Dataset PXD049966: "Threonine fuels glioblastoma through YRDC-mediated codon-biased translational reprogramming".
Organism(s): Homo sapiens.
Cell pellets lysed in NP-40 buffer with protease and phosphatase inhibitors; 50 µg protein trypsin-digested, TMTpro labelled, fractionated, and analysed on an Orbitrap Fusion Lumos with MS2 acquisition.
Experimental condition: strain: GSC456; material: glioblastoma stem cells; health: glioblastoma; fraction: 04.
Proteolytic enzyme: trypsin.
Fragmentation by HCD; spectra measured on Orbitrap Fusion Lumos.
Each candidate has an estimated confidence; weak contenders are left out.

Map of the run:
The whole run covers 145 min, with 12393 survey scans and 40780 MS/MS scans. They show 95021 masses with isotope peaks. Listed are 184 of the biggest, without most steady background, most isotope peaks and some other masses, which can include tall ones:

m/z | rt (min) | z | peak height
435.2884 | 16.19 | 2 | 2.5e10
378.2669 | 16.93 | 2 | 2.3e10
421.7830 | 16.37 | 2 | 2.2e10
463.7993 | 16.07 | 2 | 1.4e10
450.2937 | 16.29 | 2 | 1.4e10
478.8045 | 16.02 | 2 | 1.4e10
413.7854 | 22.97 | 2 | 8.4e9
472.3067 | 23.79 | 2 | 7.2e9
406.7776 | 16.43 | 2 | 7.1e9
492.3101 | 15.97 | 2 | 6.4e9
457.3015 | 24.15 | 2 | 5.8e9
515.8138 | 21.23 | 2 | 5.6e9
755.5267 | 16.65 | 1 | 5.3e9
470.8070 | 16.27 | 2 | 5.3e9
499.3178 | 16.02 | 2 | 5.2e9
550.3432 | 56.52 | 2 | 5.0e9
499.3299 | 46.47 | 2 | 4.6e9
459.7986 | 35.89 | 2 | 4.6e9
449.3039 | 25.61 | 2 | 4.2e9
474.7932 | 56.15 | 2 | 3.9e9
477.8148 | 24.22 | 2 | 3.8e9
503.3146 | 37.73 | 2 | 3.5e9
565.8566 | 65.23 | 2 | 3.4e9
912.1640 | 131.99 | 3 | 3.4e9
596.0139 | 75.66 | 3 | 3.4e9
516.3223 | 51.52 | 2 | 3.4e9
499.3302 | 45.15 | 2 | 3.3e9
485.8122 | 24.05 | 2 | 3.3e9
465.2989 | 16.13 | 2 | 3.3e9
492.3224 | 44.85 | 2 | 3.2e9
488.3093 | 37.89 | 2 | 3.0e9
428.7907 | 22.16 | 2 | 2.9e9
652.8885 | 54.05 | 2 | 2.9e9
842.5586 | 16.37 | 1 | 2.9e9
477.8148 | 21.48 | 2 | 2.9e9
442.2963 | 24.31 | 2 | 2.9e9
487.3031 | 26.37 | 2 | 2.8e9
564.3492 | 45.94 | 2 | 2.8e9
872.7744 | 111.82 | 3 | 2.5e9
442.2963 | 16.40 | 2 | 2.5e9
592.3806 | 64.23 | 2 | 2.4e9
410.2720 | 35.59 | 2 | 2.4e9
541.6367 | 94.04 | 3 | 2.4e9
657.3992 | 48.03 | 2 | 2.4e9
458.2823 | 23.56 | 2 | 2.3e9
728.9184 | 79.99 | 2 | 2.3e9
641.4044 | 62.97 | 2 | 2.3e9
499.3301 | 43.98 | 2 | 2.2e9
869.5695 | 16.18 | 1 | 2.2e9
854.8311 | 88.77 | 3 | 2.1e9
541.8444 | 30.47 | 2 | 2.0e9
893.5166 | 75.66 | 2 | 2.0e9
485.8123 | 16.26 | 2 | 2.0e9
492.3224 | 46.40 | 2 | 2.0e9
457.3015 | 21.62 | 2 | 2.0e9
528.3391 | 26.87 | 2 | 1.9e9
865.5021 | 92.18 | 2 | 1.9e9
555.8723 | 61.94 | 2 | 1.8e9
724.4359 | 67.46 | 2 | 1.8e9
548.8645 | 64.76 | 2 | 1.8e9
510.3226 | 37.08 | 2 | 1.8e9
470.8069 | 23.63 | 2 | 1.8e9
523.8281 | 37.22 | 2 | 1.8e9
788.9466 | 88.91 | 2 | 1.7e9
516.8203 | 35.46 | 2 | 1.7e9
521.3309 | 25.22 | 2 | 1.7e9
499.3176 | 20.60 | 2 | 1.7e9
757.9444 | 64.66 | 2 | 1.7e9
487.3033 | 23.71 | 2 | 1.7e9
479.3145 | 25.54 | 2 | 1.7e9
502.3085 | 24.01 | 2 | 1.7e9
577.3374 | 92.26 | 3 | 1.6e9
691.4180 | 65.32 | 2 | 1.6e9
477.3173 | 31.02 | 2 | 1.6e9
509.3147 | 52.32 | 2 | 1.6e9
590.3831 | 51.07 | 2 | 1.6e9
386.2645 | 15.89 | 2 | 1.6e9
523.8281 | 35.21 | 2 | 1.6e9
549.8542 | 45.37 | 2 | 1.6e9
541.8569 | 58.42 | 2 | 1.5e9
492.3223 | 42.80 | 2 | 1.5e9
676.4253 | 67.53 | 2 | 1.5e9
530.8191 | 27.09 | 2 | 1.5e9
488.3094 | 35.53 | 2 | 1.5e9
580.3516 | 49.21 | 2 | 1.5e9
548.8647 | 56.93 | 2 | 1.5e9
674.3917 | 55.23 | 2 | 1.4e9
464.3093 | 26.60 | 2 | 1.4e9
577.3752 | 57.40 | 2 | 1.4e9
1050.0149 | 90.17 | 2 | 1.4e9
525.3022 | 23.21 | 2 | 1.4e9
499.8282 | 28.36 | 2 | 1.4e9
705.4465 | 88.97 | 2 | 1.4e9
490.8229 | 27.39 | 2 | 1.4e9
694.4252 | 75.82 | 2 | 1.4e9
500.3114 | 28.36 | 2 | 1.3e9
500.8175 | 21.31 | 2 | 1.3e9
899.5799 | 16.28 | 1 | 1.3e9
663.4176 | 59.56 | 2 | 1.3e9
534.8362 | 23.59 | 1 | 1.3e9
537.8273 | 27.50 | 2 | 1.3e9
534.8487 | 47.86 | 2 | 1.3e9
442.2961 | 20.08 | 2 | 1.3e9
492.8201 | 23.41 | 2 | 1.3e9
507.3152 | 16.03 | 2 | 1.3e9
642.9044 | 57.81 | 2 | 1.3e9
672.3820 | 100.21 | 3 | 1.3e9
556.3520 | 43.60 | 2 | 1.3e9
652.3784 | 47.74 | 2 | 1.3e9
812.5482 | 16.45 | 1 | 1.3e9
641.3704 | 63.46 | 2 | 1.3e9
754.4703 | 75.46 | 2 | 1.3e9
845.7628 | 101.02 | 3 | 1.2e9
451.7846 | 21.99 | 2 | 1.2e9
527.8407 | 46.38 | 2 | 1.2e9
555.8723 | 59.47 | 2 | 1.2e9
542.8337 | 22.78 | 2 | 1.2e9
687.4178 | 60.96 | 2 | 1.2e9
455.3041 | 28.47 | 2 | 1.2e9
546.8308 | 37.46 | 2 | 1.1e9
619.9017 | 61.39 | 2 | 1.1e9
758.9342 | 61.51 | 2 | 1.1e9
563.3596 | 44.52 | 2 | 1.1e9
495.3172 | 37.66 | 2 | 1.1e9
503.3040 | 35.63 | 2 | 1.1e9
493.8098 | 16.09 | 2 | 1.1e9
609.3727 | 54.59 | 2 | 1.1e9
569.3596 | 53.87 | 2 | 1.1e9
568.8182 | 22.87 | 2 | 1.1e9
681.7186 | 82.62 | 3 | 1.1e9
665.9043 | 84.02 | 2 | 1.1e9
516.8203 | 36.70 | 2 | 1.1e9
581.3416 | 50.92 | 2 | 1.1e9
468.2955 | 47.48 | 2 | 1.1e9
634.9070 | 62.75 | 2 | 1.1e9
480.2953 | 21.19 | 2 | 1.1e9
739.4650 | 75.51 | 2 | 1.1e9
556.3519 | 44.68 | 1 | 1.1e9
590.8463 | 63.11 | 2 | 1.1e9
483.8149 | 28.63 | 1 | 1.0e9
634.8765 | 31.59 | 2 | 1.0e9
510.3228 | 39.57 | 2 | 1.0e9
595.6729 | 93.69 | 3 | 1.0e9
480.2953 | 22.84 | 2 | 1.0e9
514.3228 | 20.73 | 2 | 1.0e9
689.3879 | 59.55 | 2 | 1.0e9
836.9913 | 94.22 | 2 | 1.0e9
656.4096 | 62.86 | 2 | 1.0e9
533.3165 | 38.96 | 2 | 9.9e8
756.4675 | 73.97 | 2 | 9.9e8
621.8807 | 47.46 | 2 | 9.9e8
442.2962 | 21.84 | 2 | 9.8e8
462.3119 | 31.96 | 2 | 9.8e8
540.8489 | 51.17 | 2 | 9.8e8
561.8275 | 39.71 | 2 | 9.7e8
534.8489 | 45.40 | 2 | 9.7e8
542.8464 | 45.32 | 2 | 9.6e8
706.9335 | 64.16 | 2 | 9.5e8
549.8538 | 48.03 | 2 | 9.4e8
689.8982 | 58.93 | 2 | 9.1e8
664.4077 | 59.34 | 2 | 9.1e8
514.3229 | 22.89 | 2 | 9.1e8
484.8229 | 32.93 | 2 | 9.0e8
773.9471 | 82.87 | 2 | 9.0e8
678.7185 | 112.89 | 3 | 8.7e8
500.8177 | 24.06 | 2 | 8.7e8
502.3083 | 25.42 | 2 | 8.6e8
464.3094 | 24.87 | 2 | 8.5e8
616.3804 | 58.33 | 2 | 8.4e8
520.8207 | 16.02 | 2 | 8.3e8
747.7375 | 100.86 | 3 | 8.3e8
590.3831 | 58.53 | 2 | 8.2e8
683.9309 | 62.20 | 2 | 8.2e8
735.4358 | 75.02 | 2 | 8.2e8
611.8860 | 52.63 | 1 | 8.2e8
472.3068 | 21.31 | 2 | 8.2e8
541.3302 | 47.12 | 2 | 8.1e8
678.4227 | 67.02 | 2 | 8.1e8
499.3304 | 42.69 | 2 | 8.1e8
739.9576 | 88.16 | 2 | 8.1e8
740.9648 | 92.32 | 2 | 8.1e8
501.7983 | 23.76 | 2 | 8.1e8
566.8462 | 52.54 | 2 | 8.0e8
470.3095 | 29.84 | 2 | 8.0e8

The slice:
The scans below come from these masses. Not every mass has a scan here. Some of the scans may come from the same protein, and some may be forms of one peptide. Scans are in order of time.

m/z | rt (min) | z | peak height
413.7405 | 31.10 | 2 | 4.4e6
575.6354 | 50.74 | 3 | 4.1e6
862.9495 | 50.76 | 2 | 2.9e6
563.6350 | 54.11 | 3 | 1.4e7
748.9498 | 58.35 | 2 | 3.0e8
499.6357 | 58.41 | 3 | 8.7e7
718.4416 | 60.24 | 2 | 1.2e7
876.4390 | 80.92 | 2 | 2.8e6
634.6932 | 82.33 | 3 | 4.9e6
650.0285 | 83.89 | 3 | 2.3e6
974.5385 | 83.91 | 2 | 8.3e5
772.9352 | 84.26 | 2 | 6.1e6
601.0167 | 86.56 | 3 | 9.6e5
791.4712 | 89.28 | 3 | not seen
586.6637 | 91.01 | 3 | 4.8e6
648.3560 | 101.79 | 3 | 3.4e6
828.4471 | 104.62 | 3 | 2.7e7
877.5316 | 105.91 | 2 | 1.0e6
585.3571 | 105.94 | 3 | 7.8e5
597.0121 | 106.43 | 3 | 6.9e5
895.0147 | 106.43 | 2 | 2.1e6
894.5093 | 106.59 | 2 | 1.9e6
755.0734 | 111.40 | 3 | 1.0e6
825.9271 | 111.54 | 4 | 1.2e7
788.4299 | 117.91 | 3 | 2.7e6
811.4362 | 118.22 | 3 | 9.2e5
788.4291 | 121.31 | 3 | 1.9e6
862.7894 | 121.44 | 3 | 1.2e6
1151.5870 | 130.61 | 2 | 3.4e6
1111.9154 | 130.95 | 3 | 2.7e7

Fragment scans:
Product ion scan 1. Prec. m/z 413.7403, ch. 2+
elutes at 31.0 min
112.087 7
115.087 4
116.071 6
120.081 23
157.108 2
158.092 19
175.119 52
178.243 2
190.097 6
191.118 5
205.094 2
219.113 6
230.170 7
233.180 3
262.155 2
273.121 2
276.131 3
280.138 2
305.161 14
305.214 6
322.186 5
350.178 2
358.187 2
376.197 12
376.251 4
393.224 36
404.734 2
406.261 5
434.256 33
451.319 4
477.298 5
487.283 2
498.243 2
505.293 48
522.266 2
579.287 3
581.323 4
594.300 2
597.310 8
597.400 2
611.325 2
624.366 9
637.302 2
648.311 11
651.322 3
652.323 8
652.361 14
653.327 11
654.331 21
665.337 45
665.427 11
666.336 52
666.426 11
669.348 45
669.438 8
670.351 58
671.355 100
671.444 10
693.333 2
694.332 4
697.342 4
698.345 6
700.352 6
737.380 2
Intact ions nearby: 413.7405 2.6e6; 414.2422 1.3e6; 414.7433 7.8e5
Peaks accounted for: none made
Peptide call: unidentified

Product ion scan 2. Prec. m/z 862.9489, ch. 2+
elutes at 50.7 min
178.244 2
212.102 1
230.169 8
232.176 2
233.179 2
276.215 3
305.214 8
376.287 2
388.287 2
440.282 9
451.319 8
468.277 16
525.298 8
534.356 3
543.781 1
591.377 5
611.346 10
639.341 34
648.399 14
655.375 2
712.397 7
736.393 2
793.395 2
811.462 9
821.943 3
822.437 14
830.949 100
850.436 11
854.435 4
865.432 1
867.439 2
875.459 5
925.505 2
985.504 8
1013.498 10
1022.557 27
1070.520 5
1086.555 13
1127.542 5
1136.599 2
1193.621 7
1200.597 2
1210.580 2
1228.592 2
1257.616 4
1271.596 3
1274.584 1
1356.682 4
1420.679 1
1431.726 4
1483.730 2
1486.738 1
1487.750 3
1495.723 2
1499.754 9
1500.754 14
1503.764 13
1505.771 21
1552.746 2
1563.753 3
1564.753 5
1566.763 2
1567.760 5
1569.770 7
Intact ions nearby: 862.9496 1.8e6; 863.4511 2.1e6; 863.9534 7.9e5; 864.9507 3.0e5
Peaks accounted for: 830.95: prec-CH4SO++; 639.34: b3+; 1022.56: y7-CH4SO+; 468.28: b1+; 648.40: y4-CH4SO+; 822.44: a5+; 1086.56: y7+; 850.44: b5+; 1013.50: b6+; 611.35: a3+; 811.46: y5-CH4SO+; 440.28: a1+; 451.32: y1+; 305.21: tag ion; 985.50: a6+; 525.30: b2+; 1193.62: y9-CH4SO+; 712.40: y4+; 591.38: y3-CH4SO+; 875.46: y5+; 1070.52: b7+; 1127.54: b8+; 854.44: prec-NH3++; 1257.62: y9+; 534.36: y2-CH4SO+; 655.38: y3+; 736.39: b4+; 1136.60: y8-CH4SO+; 925.51: y6-CH4SO+; 1210.58: b9-CH4SO+; 1200.60: y8+; 1274.58: b9+; 543.78: y7++
Peptide call: [TMTpro]-YGNPNYGGM[Oxidation]K[TMTpro] 0.99

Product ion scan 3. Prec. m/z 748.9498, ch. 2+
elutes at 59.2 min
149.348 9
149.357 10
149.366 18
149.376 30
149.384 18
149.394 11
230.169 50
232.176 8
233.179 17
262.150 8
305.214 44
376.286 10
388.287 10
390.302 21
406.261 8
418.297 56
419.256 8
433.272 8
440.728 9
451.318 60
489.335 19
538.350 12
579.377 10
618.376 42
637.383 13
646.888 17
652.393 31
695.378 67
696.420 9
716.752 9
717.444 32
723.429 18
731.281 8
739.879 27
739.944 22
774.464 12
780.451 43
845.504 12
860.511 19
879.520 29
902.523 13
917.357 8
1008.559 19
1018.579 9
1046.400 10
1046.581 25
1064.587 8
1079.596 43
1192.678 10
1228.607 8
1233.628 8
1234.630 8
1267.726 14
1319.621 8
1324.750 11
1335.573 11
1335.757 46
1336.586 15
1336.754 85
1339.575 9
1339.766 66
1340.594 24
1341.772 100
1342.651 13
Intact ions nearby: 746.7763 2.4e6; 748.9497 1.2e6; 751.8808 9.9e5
Peaks accounted for: 451.32: y1+; 418.30: b1+; 305.21: tag ion; 1079.60: y9+; 780.45: y6+; 618.38: b3+; 717.44: b4+; 652.39: y4+; 879.52: y7+; 1046.58: b9+; 739.94: prec-H2O++; 390.30: a1+; 489.34: b2+; 1008.56: y8+; 723.43: y5+; 902.52: b7+; 774.46: b5+; 845.50: b6+; 538.35: y2+; 1018.58: a9+
Peptide call: [TMTpro]-IAEVGAGGSK[TMTpro] 0.99

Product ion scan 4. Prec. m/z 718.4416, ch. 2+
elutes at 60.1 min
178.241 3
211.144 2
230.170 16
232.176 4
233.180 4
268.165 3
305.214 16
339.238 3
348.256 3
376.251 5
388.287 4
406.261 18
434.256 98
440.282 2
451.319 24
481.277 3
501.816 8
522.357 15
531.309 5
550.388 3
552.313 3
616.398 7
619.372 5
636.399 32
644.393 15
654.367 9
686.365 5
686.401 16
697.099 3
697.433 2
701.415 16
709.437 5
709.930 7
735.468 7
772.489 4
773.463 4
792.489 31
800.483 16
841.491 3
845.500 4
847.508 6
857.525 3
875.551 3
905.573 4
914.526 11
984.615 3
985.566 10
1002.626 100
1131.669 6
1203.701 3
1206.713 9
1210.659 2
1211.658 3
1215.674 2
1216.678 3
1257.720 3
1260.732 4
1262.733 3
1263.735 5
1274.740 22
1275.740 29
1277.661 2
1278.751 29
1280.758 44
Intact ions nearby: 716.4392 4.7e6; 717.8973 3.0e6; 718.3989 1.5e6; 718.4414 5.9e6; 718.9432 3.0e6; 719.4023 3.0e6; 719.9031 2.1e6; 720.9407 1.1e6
Peaks accounted for: 1002.63: y7+; 434.26: b1+; 636.40: y3+; 792.49: y5+; 451.32: y1+; 406.26: a1+; 800.48: b5+; 701.42: b4+; 305.21: tag ion; 522.36: y2+; 644.39: b3+; 914.53: b6+; 985.57: b7+; 501.82: y7++; 735.47: y4+; 709.93: prec-NH3++; 616.40: a3+; 709.44: prec-H2O++; 531.31: b2+; 619.37: y3-NH3+; 905.57: y6+; 772.49: a5+; 268.17: internal PLG; 552.31: internal PLGVNA; 481.28: internal PLGVN; 211.14: internal PL
Peptide call: [TMTpro]-EPLGVNAK[TMTpro] 0.99

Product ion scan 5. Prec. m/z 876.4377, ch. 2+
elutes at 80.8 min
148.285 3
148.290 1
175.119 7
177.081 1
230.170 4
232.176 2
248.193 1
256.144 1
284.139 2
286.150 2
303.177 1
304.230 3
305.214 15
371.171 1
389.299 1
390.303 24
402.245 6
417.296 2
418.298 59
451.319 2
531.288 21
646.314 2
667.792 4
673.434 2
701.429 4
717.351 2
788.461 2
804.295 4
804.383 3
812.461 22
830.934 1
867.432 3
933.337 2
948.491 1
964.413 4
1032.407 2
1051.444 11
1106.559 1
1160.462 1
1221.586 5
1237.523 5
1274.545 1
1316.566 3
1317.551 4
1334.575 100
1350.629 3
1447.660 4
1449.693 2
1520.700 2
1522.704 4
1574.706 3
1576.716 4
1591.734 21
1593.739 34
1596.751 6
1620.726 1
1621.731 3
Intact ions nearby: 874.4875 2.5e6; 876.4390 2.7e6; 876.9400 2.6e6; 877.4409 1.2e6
Peaks accounted for: 1334.58: y11+; 418.30: b1+; 390.30: a1+; 531.29: y4+; 305.21: tag ion; 1051.44: y9+; 175.12: y1+; 402.25: y3+; 1237.52: y10+; 1221.59: b8+; 1317.55: y11-NH3+; 701.43: b3+; 964.41: y8+; 667.79: y11++; 1316.57: y11-H2O+; 1350.63: b9+; 804.38: y7+; 867.43: prec-H2O++; 788.46: b4+; 286.15: y2-NH3+; 646.31: y5+; 673.43: a3+; 717.35: y6+; 1449.69: b10+; 284.14: internal PW; 303.18: y2+; 256.14: internal PW-CO; 1106.56: b7+; 948.49: b5+; 371.17: internal PWS
Peptide call: [TMTpro]-LPWSC[Carbamidomethyl]SADEVQR 0.99

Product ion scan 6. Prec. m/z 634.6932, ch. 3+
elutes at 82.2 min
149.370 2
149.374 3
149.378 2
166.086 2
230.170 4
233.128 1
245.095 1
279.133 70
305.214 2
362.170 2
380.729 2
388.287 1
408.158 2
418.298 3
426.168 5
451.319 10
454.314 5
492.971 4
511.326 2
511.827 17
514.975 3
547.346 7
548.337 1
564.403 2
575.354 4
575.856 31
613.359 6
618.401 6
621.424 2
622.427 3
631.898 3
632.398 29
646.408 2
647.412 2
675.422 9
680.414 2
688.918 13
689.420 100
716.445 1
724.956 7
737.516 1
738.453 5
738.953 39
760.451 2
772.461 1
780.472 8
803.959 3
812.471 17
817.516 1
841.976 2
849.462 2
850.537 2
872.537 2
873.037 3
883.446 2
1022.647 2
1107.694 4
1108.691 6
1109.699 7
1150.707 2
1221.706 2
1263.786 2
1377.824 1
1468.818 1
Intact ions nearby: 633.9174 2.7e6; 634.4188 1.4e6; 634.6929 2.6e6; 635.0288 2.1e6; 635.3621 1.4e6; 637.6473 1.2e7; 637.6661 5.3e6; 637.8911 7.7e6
Peaks accounted for: 689.42: b8++; 279.13: y2+; 738.95: b9++; 575.86: b6++; 632.40: b7++; 812.47: b10++; 511.83: b4++; 547.35: b5++; 613.36: prec-CH4SO+++; 454.31: b3++; 426.17: y3+; 803.96: b10-NH3++; 408.16: y3-H2O+; 1022.65: b4+; 305.21: tag ion; 1263.79: b7+; 680.41: b8-H2O++; 362.17: y3-CH4SO+; 1150.71: b6+; 245.10: internal M[Oxidation]P; 737.52: b1+; 1377.82: b8+
Peptide call: [TMTpro]-K[TMTpro]AVDAGLNVM[Oxidation]PY 0.99

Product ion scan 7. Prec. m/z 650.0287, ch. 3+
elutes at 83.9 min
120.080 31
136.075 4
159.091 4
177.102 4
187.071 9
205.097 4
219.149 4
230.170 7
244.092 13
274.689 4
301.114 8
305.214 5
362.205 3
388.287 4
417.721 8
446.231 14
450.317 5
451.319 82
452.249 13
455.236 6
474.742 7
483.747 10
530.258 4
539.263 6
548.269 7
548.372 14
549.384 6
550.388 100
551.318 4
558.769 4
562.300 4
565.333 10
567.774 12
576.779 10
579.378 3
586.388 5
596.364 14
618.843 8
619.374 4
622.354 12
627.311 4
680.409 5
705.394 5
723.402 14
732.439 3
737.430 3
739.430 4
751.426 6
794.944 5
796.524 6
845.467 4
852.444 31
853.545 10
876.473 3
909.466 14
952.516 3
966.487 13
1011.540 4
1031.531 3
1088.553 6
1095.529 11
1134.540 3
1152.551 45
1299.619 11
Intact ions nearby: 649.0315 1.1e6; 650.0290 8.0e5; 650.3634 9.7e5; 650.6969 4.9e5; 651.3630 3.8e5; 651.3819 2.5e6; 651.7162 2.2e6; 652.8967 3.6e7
Peaks accounted for: 550.39: y2+; 451.32: y1+; 1152.55: b9+; 120.08: imm. F; 852.44: b5+; 909.47: b6+; 723.40: b4+; 452.25: b1+; 966.49: b7+; 244.09: internal EGG; 622.35: b3+; 1095.53: b8+; 1299.62: b10+; 853.55: y5+; 565.33: b2+; 187.07: internal EG; 301.11: internal GGEG; 1088.55: b9-CH4SO+; 796.52: y4+; 305.21: tag ion; 705.39: b4-H2O+; 845.47: b6-CH4SO+; 177.10: internal GF-CO; 205.10: internal GF; 1031.53: b8-CH4SO+; 1134.54: b9-H2O+
Peptide call: [TMTpro]-M[Oxidation]LGTEGGEGFVVK[TMTpro] 0.99

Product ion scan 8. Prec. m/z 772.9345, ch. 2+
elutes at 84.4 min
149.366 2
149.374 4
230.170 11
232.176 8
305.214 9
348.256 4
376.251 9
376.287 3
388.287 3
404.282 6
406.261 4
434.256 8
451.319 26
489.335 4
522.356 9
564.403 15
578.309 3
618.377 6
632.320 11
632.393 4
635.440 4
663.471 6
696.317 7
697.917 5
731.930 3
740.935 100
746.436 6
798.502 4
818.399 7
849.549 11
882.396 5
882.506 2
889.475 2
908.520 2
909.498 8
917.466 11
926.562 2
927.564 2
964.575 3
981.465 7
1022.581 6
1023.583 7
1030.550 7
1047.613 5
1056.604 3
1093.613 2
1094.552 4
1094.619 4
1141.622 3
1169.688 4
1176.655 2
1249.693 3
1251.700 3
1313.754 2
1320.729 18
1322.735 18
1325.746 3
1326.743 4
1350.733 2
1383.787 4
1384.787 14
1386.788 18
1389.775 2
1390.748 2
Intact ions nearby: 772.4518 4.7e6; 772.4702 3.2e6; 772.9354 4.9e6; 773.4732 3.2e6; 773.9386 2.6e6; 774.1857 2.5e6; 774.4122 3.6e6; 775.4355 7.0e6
Peaks accounted for: 740.94: prec-CH4SO++; 451.32: y1+; 564.40: y2+; 849.55: y4+; 632.32: b3-CH4SO+; 917.47: b5-CH4SO+; 305.21: tag ion; 434.26: b1+; 981.47: b5+; 696.32: b3+; 1030.55: b6-CH4SO+; 818.40: b4-CH4SO+; 663.47: y3+; 882.40: b4+; 1047.61: y6-CH4SO+; 1094.55: b6+; 406.26: a1+; 964.58: y5+
Peptide call: [TMTpro]-EM[Oxidation]DWVLK[TMTpro] 0.99

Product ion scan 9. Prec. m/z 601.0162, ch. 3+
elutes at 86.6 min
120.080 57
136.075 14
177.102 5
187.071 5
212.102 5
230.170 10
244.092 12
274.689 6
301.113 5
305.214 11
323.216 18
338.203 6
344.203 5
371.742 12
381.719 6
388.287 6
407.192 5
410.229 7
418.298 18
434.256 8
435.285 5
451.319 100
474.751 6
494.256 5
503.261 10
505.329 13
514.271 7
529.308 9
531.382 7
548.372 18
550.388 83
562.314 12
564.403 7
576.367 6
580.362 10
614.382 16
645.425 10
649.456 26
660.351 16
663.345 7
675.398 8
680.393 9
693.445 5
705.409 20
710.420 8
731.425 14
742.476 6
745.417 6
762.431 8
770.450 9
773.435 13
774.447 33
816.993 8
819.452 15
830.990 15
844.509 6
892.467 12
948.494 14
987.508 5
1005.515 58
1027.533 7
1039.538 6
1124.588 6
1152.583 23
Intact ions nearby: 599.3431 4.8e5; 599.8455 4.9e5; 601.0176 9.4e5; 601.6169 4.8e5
Relative to scan 7, this peptide measures about 147.04 Da lighter. The peaks in common include scan 7's y1+ and y2+. Moved by the same mass: that scan's b2+ to 418.30 (b1+ here), b4+ to 576.37 (b3+ here), b5+ to 705.41 (b4+ here), b6+ to 762.43 (b5+ here), b7+ to 819.45 (b6+ here).
Peaks accounted for: 451.32: y1+; 550.39: y2+; 1005.52: b8+; 120.08: imm. F; 649.46: y3+; 1152.58: b9+; 705.41: b4+; 548.37: a3+; 418.30: b1+; 819.45: b6+; 948.49: b7+; 244.09: internal EGG; 305.21: tag ion; 762.43: b5+; 1124.59: a9+; 576.37: b3+; 187.07: internal EG; 301.11: internal GGEG; 987.51: b8-H2O+
Peptide call: [TMTpro]-LGTEGGEGFVVK[TMTpro] 0.99

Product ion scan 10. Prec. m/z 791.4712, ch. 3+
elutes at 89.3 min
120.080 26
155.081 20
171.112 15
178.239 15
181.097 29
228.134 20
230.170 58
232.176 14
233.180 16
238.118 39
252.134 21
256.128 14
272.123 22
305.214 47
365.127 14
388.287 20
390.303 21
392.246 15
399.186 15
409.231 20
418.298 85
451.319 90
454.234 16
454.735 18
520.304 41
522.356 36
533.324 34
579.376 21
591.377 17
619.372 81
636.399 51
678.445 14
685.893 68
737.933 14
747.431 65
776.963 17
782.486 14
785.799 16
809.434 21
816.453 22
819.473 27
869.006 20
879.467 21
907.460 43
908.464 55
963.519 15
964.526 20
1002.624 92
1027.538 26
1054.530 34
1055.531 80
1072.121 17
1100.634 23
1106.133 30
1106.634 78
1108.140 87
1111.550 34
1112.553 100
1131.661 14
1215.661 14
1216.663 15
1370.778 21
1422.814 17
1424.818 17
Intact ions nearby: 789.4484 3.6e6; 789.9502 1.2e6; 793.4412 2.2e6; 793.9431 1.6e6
Relative to scan 4, the neutral mass is about 936.52 Da heavier. The peaks in common include scan 4's y1+, y2+, y3+ and y7+. Shifted by that mass: that scan's b1+ to 1370.78 (b6+ here).
Peaks accounted for: 1002.62: y7+; 451.32: y1+; 418.30: b1+; 619.37: y3-NH3+; 685.89: b6++; 636.40: y3+; 305.21: tag ion; 522.36: y2+; 533.32: b2+; 819.47: b9++; 120.08: imm. F; 1370.78: b6+; 809.43: b4+; 390.30: a1+; 869.01: b10++; 785.80: prec-NH3+++; 782.49: y9++; 1131.66: y8+
Peptide call: [TMTpro]-IDFEK[TMTpro]EPLGVNAK[TMTpro] 0.99

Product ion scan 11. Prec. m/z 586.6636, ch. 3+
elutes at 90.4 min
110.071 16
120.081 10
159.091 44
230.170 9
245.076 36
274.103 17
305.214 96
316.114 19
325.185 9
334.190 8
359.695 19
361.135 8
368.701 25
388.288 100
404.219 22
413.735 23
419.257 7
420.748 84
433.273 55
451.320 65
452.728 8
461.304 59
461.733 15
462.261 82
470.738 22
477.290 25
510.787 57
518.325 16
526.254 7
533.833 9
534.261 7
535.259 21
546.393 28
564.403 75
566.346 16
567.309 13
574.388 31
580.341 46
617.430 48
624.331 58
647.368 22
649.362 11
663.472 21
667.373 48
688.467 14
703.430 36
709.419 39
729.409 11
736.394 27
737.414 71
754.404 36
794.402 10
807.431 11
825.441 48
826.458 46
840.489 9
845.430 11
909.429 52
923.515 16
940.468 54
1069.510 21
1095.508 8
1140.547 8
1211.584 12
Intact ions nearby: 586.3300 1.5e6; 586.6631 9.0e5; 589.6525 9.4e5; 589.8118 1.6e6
Against scan 8, this peptide measures about 213.11 Da heavier. The peaks in common include scan 8's y1+, y2+ and y3+. Shifted by that mass: that scan's b1+ to 647.37 (b3+ here), b3+ to 909.43 (b5+ here), b4+ to 1095.51 (b6+ here).
Peaks accounted for: 305.21: tag ion; 564.40: y2+; 451.32: y1+; 909.43: b5+; 159.09: imm. W; 546.39: y2-H2O+; 647.37: b3+; 663.47: y3+; 518.33: b2+; 845.43: b5-CH4SO+; 794.40: b4+; 1095.51: b6+; 419.26: b1+
Peptide call: [TMTpro]-NVEM[Oxidation]DWVLK[TMTpro] 0.99

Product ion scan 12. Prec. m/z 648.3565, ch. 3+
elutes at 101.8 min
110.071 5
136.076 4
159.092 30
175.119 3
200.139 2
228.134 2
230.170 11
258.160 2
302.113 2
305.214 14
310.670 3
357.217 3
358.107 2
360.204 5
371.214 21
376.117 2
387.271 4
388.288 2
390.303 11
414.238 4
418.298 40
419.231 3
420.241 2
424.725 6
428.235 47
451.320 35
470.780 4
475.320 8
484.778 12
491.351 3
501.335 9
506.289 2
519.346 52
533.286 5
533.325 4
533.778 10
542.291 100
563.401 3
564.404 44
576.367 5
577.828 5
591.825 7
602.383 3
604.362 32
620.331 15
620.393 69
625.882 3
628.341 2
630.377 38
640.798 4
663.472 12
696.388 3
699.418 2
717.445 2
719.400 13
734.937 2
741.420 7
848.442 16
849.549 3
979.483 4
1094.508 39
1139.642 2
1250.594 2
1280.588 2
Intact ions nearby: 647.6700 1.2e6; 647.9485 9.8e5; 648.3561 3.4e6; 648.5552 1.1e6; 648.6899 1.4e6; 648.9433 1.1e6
Against scan 11, this peptide measures about 185.08 Da heavier. Shared peaks include scan 11's y1+, y2+ and y3+. Moved by the same mass: that scan's b4+ to 979.48 (b6+ here), b5+ to 1094.51 (b7+ here), b6+ to 1280.59 (b8+ here).
Peaks accounted for: 564.40: y2+; 1094.51: b7+; 451.32: y1+; 159.09: imm. W; 848.44: b5+; 620.33: b3+; 305.21: tag ion; 719.40: b4+; 663.47: y3+; 979.48: b6+; 849.55: y4+; 376.12: internal EMD; 506.29: b2+; 1280.59: b8+; 358.11: internal EMD-H2O
Peptide call: [TMTpro]-SNNVEMDWVLK[TMTpro] 0.99

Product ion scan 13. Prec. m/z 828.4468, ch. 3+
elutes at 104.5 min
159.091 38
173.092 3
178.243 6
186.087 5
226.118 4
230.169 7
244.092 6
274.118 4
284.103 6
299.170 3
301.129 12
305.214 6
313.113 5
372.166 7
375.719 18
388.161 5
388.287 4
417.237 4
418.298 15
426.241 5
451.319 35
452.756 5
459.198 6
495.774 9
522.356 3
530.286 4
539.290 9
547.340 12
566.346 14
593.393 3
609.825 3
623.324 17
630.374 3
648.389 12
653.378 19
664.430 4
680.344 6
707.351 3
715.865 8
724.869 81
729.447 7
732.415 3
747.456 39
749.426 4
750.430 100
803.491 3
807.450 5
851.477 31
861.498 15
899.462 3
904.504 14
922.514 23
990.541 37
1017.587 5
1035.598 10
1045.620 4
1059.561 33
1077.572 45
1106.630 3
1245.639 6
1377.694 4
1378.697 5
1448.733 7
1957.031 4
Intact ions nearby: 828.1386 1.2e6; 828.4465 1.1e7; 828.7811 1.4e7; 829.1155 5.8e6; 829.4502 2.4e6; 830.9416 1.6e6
Peaks accounted for: 750.43: y4+; 1077.57: b7+; 747.46: b4+; 159.09: imm. W; 990.54: b6+; 451.32: y1+; 1059.56: b7-H2O+; 851.48: y5+; 922.51: y6+; 653.38: y3+; 375.72: y4++; 861.50: b5+; 418.30: b1+; 566.35: y2+; 904.50: y6-H2O+; 547.34: b2+; 648.39: b3+; 301.13: internal WN; 1035.60: y7+; 729.45: b4-H2O+; 372.17: internal WNA; 1448.73: b10+; 305.21: tag ion; 244.09: internal NE; 459.20: internal SWNA; 1245.64: b8-H2O+; 452.76: y6-H2O++; 1378.70: b9+ M+1; 426.24: y5++; 186.09: internal NA; 388.16: internal SWN; 1017.59: y7-H2O+; 274.12: internal SW; 1377.69: b9+; 417.24: y5-H2O++; 299.17: internal NAL; 173.09: internal AT; 630.37: b3-H2O+; 1106.63: y8+; 732.42: y4-H2O+
Peptide call: [TMTpro]-IETVNESWNALATPSDK[TMTpro] 0.99

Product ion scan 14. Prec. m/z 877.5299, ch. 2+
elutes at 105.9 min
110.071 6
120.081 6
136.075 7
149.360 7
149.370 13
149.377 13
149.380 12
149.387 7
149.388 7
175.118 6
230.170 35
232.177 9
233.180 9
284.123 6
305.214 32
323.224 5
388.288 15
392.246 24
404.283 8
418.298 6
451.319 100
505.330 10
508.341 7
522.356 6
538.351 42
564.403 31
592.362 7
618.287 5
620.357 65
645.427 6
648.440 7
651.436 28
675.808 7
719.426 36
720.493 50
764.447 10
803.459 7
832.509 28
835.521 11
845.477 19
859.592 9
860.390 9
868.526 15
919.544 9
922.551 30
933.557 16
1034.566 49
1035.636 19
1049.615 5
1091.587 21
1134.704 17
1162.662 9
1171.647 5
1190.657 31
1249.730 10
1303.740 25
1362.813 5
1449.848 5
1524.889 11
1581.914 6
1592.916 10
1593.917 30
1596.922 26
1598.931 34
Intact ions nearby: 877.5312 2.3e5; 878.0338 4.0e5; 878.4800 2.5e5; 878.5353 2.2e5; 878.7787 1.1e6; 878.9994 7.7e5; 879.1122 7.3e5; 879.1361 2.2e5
Peaks accounted for: 451.32: y1+; 620.36: b3+; 720.49: y4+; 1034.57: b7+; 719.43: b4+; 305.21: tag ion; 564.40: y2+; 1190.66: b9+; 922.55: y6+; 832.51: b5+; 1303.74: b10+; 392.25: b1+; 1091.59: b8+; 1035.64: y7+; 1134.70: y8+; 868.53: prec-H2O++; 835.52: y5+; 505.33: b2+; 1249.73: y9+; 919.54: b6+; 1162.66: a9+; 592.36: a3+; 1362.81: y10+
Peptide call: [TMTpro]-SLDVLSDGVLK[TMTpro] 0.99

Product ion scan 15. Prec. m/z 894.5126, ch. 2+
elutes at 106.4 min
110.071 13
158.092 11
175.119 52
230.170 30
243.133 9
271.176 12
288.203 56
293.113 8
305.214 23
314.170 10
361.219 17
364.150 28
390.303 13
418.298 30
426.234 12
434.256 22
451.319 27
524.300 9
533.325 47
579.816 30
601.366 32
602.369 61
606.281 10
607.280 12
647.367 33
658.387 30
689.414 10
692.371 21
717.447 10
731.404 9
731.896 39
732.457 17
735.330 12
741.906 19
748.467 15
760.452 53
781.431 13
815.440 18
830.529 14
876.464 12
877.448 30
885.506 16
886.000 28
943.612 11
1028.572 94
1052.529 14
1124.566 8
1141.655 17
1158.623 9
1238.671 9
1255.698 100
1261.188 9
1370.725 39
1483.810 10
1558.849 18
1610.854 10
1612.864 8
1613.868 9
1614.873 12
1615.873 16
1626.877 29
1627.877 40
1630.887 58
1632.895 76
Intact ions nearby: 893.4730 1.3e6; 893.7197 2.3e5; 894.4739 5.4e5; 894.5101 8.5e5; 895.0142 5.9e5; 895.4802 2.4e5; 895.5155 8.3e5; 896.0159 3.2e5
Peaks accounted for: 1255.70: y11+; 1028.57: y9+; 760.45: b4+; 175.12: y1+; 533.33: b2+; 1370.73: y12+; 647.37: b3+; 418.30: b1+; 886.00: prec-NH3++; 305.21: tag ion; 1141.66: y10+; 361.22: y3+; 732.46: a4+; 885.51: prec-H2O++; 390.30: a1+; 426.23: internal PSLQ; 158.09: y1-NH3+; 1238.67: y11-NH3+; 731.40: y6+
Peptide call: [TMTpro]-LDNLPSLQIEVSR 0.99

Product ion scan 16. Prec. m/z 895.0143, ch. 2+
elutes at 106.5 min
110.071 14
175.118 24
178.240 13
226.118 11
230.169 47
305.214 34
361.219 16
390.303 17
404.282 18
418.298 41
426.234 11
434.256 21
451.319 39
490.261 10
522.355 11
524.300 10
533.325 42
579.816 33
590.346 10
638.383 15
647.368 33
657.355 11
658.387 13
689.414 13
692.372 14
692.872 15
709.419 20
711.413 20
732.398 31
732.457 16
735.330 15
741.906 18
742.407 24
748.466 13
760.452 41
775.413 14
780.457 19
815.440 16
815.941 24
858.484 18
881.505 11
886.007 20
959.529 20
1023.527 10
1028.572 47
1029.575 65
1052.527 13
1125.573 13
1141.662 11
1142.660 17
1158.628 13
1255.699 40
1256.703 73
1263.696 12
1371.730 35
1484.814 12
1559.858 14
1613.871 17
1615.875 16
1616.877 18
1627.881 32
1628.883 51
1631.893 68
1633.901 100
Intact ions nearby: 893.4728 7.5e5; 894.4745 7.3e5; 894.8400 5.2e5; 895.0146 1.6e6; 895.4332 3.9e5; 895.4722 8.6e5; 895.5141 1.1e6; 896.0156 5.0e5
Peaks accounted for: 1256.70: y11+ M+1; 1029.58: y9+ M+1; 1028.57: y9+; 533.33: b2+; 418.30: b1+; 760.45: b4+; 1255.70: y11+; 305.21: tag ion; 647.37: b3+; 175.12: y1+; 886.01: prec-NH3++; 1142.66: y10+ M+1; 390.30: a1+; 732.46: a4+; 361.22: y3+; 426.23: internal PSLQ; 1141.66: y10+; 490.26: y4+
Peptide call: [TMTpro]-LDNLPSLQIEVSR with an M+1 precursor 0.99

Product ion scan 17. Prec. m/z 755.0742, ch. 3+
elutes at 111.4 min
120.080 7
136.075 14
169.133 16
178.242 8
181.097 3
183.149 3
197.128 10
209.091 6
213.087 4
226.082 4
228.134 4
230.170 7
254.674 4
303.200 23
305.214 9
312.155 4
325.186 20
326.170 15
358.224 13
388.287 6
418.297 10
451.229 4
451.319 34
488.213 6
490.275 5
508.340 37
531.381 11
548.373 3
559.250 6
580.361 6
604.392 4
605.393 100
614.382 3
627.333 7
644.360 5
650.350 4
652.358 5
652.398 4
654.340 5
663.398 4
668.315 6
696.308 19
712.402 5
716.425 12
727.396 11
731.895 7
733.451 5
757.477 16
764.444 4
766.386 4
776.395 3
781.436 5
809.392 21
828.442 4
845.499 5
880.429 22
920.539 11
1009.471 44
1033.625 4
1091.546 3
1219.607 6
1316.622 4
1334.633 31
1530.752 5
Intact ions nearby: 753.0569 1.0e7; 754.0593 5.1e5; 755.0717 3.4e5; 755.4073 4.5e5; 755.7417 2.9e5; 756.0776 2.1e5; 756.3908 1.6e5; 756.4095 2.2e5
Peaks accounted for: 605.39: y3+; 1009.47: b9+; 508.34: y2+; 451.32: y1+; 1334.63: b12+; 303.20: y3++; 880.43: b8+; 809.39: b7+; 325.19: internal PVQ; 696.31: b6+; 169.13: internal PV-CO; 326.17: internal PLD; 716.43: y4-NH3+; 197.13: internal PV; 305.21: tag ion; 120.08: imm. F; 1219.61: b11+; 488.21: b4+; 668.32: a6+; 559.25: b5+; 733.45: y4+; 1530.75: b14+; 1316.62: b12-H2O+; 254.67: y2++; 226.08: b2-H2O+; 650.35: internal PLDPVQ; 451.23: internal HLAE; 228.13: internal VQ; 213.09: internal DP; 312.16: internal DPV
Peptide call: [Acetyl]-SNPFAHLAEPLDPVQPGK[TMTpro] 0.99

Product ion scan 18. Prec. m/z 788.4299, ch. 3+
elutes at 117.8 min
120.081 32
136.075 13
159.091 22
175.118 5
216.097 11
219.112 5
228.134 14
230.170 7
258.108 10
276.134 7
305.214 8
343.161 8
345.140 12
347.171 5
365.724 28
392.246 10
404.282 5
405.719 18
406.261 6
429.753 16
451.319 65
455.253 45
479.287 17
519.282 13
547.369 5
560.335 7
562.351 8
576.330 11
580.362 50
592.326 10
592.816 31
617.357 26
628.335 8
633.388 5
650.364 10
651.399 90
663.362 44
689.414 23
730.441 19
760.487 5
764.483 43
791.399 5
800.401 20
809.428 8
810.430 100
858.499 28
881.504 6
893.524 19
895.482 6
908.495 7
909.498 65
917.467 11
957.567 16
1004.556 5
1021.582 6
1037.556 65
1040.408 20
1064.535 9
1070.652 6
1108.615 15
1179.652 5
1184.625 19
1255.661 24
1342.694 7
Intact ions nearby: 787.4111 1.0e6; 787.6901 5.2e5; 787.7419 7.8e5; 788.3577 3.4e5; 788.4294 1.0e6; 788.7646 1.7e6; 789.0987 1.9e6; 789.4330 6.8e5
Peaks accounted for: 810.43: b5+; 651.40: y3+; 1037.56: b7+; 909.50: b6+; 451.32: y1+; 580.36: y2+; 663.36: b4+; 764.48: y4+; 120.08: imm. F; 1255.66: b9+; 1184.63: b8+; 893.52: y5+; 1108.62: y7+; 228.13: internal VQ; 345.14: internal SQE; 216.10: internal SQ; 592.33: b3+; 258.11: internal QE; 562.35: y2-H2O+; 305.21: tag ion; 1342.69: b10+; 276.13: internal QF; 881.50: a6+; 1021.58: y6+; 406.26: b1+; 633.39: y3-H2O+; 347.17: internal QFA; 1179.65: y8+; 1004.56: y6-NH3+; 219.11: internal AF
Peptide call: [TMTpro]-TGEAFVQFASQEIAEK[TMTpro] 0.65 or [TMTpro]-TGEAFVQFASQELAEK[TMTpro] 0.30
These differ only by I and L, which have the same mass.

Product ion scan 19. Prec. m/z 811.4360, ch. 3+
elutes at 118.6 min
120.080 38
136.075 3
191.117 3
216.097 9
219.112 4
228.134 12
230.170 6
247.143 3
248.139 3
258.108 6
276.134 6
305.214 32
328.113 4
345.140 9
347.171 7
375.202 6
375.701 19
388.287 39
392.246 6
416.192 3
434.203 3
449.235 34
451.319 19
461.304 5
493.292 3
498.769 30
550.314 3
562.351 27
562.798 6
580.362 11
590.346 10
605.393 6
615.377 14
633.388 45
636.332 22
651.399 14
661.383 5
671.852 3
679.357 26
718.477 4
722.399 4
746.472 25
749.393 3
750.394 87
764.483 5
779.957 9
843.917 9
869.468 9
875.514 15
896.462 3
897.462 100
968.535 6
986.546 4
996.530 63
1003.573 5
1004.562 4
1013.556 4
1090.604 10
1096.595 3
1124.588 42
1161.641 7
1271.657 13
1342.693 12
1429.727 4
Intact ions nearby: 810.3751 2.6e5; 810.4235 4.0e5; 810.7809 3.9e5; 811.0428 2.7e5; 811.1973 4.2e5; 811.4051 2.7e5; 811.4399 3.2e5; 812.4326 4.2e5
Peaks accounted for: none made
Peptide call: no confident match

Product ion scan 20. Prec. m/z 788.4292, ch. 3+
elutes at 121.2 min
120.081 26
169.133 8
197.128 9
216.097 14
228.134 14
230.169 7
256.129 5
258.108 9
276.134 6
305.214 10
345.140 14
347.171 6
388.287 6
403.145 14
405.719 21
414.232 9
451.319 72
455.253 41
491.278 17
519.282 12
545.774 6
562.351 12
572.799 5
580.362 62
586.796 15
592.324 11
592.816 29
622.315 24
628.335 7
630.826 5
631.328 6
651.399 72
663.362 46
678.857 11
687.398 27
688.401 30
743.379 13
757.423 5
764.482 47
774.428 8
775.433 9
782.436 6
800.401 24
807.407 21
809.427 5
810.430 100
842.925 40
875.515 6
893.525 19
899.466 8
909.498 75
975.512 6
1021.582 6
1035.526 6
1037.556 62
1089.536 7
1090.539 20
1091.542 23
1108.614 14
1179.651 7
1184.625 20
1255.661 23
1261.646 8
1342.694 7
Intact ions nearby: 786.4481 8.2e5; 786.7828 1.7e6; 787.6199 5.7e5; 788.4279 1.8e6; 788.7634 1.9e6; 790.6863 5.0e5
Peaks accounted for: 810.43: b5+; 909.50: b6+; 651.40: y3+; 451.32: y1+; 1037.56: b7+; 580.36: y2+; 764.48: y4+; 663.36: b4+; 120.08: imm. F; 1255.66: b9+; 1184.63: b8+; 893.53: y5+; 228.13: internal VQ; 1108.61: y7+; 216.10: internal SQ; 345.14: internal SQE; 562.35: y2-H2O+; 592.32: b3+; 305.21: tag ion; 258.11: internal QE; 1179.65: y8+; 1342.69: b10+; 782.44: a5+; 1021.58: y6+; 347.17: internal QFA; 276.13: internal QF; 875.52: y5-H2O+
Peptide call: [TMTpro]-TGEAFVQFASQEIAEK[TMTpro] 0.65 or [TMTpro]-TGEAFVQFASQELAEK[TMTpro] 0.30
These differ only by I and L, which have the same mass.

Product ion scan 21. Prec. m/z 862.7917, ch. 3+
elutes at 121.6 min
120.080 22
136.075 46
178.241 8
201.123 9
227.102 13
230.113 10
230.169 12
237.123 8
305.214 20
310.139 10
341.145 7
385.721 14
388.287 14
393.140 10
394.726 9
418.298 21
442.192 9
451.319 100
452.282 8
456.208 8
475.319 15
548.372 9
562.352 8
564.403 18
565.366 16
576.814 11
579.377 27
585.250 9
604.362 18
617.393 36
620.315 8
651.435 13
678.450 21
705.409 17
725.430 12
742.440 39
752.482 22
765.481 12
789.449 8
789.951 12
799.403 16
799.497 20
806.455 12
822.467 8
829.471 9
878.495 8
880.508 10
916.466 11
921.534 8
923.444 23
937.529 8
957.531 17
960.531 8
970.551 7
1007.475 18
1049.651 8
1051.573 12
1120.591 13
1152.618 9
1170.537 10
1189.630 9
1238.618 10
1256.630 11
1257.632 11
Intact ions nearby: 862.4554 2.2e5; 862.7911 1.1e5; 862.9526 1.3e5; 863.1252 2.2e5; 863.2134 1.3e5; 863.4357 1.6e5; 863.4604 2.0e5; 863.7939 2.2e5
Peaks accounted for: 451.32: y1+; 136.08: imm. Y; 742.44: y3+; 579.38: y2+; 120.08: imm. F; 678.45: b3+; 418.30: b1+; 305.21: tag ion; 565.37: b2+; 1051.57: b7+; 765.48: b4+; 880.51: b5+; 1152.62: b8+; 562.35: y2-NH3+; 937.53: b6+; 970.55: y5+
Peptide call: [TMTpro]-LFLSDGNTSEFTDIYQK[TMTpro] 0.99

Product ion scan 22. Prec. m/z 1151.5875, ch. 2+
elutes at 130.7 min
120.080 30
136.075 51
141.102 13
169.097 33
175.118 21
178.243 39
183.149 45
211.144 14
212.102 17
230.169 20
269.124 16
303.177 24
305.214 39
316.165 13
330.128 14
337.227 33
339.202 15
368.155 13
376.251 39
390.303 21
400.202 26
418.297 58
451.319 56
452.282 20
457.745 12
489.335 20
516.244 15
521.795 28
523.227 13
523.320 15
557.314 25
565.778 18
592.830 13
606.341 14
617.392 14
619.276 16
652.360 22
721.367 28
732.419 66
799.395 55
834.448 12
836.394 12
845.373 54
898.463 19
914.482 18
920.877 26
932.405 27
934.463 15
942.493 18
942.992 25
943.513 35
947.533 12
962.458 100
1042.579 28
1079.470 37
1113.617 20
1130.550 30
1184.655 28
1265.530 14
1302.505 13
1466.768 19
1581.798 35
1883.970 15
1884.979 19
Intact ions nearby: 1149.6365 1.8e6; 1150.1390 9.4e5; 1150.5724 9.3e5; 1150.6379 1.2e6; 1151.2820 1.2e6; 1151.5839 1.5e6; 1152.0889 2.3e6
Peaks accounted for: 136.08: imm. Y; 305.21: tag ion; 376.25: b1+; 1581.80: y13+; 120.08: imm. F; 721.37: b4+; 175.12: y1+; 1466.77: y12+; 606.34: b3+; 836.39: b5+
Peptide call: [TMTpro]-ATEN[Deamidated]DIYNFFSPLNPVR 0.65 or none of these 0.35

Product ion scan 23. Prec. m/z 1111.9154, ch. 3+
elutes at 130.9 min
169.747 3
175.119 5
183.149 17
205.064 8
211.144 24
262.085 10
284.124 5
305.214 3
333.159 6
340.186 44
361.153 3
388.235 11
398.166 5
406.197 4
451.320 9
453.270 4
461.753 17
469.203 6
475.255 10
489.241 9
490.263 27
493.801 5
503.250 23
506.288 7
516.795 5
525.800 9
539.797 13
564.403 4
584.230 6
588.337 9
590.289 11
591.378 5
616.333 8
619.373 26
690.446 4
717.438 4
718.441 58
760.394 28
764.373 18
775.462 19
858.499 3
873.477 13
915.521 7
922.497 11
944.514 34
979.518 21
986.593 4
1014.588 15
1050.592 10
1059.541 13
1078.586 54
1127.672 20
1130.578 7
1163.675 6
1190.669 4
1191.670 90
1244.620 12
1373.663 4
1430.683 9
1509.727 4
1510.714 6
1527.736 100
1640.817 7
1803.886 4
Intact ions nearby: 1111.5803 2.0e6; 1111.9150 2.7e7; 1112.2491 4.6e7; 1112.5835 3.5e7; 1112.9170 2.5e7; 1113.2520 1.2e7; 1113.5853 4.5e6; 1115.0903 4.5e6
Peaks accounted for: 1527.74: y15+; 1191.67: b9+; 718.44: b4+; 1078.59: b8+; 340.19: internal PLE; 944.51: y9+; 760.39: y7+; 619.37: b3+; 211.14: internal IP; 503.25: internal PLEY; 979.52: b7+; 1127.67: b9-CH4SO+; 775.46: b5+; 764.37: y15++; 183.15: internal IP-CO; 1014.59: b8-CH4SO+; 1059.54: y10+; 873.48: y8+; 1244.62: y12+; 590.29: y5+; 922.50: b6+; 262.09: internal GM[Oxidation]G; 1050.59: a8+; 489.24: y4+; 1430.68: y14+; 616.33: internal PLEYL; 205.06: internal GM[Oxidation]; 1130.58: y11+; 915.52: b7-CH4SO+; 506.29: b2+; 1640.82: y16+; 469.20: internal PGENA; 584.23: internal PGENAD; 1510.71: y15-NH3+; 1163.68: a9+; 284.12: internal PGE; 591.38: a3+; 398.17: internal PGEN; 175.12: y1+; 1509.73: y15-H2O+; 453.27: internal IPLE; 1373.66: y13+; 690.45: a4+; 1803.89: y17+; 406.20: internal LEY; 305.21: tag ion; 858.50: b6-CH4SO+; 361.15: internal VGM[Oxidation]G
Peptide call: [TMTpro]-SNLVGM[Oxidation]GVIPLEYLPGENADALGLTGQER 0.99

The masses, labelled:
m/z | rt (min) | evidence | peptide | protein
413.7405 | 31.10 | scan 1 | no label | -
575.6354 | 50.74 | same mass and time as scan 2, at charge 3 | [TMTpro]-YGNPNYGGM[Oxidation]K[TMTpro] | NCBP3
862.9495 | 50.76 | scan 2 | [TMTpro]-YGNPNYGGM[Oxidation]K[TMTpro] | NCBP3
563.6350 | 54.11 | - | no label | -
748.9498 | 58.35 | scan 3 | [TMTpro]-IAEVGAGGSK[TMTpro] | PURB
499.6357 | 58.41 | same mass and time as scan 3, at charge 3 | [TMTpro]-IAEVGAGGSK[TMTpro] | PURB
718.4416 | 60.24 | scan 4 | [TMTpro]-EPLGVNAK[TMTpro] | ACO1
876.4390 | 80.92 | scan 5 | [TMTpro]-LPWSC[Carbamidomethyl]SADEVQR | HNRNPH1
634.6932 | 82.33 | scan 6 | [TMTpro]-K[TMTpro]AVDAGLNVM[Oxidation]PY | ACO1
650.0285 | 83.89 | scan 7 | [TMTpro]-M[Oxidation]LGTEGGEGFVVK[TMTpro] | HNRNPH1
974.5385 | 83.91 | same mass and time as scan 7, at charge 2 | [TMTpro]-M[Oxidation]LGTEGGEGFVVK[TMTpro] | HNRNPH1
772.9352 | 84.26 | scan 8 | [TMTpro]-EM[Oxidation]DWVLK[TMTpro] | HNRNPH1 (or a close relative)
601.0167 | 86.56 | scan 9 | [TMTpro]-LGTEGGEGFVVK[TMTpro] | HNRNPH1
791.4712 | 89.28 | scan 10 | [TMTpro]-IDFEK[TMTpro]EPLGVNAK[TMTpro] | ACO1
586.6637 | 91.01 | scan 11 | [TMTpro]-NVEM[Oxidation]DWVLK[TMTpro] | HNRNPH1
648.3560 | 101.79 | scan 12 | [TMTpro]-SNNVEMDWVLK[TMTpro] | HNRNPH1
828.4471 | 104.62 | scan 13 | [TMTpro]-IETVNESWNALATPSDK[TMTpro] | ACO1
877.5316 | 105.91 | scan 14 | [TMTpro]-SLDVLSDGVLK[TMTpro] | IBTK
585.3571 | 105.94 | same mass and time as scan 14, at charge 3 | [TMTpro]-SLDVLSDGVLK[TMTpro] | IBTK
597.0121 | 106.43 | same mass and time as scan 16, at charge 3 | [TMTpro]-LDNLPSLQIEVSR with an M+1 precursor | NCBP3
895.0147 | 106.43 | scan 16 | [TMTpro]-LDNLPSLQIEVSR with an M+1 precursor | NCBP3
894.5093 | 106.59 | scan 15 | [TMTpro]-LDNLPSLQIEVSR | NCBP3
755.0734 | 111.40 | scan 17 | [Acetyl]-SNPFAHLAEPLDPVQPGK[TMTpro] | ACO1
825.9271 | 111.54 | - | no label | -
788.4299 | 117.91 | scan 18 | [TMTpro]-TGEAFVQFASQEIAEK[TMTpro] (I or L uncertain) | HNRNPH1 (or a close relative)
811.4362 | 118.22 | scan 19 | no label | -
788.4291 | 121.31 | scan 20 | [TMTpro]-TGEAFVQFASQEIAEK[TMTpro] (I or L uncertain) | HNRNPH1 (or a close relative)
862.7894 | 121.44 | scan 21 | [TMTpro]-LFLSDGNTSEFTDIYQK[TMTpro] | IBTK
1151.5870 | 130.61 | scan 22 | [TMTpro]-ATEN[Deamidated]DIYNFFSPLNPVR (uncertain) | HNRNPH1 (or a close relative), if the peptide is right
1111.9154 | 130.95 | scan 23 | [TMTpro]-SNLVGM[Oxidation]GVIPLEYLPGENADALGLTGQER | ACO1

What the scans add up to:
- Scans 2, 15 and 16: 2 peptides of Nuclear cap-binding protein subunit 3 (NCBP3, Q53F19). These scans cover residues 283-292 and 598-610 of its 620 residues.
- Scans 4, 6, 10, 13, 17 and 23: 6 peptides of Cytoplasmic aconitate hydratase (ACO1, P21399). These scans cover residues 2-19, 455-466, 568-580, 616-632 and 806-834 of its 889 residues.
- Scans 5, 7, 8, 9, 11, 12, 18 and 20: 7 peptides of Heterogeneous nuclear ribonucleoprotein H (HNRNPH1, P31943). These scans cover residues 2-14, 18-29, 88-98 and 152-167 of its 449 residues. 2 of the peptides could also come from a close relative. Scan 22 may belong here too.
- Scans 14 and 21: 2 peptides of Inhibitor of Bruton tyrosine kinase (IBTK, Q9P2D0). These scans cover residues 592-608 and 911-921 of its 1353 residues.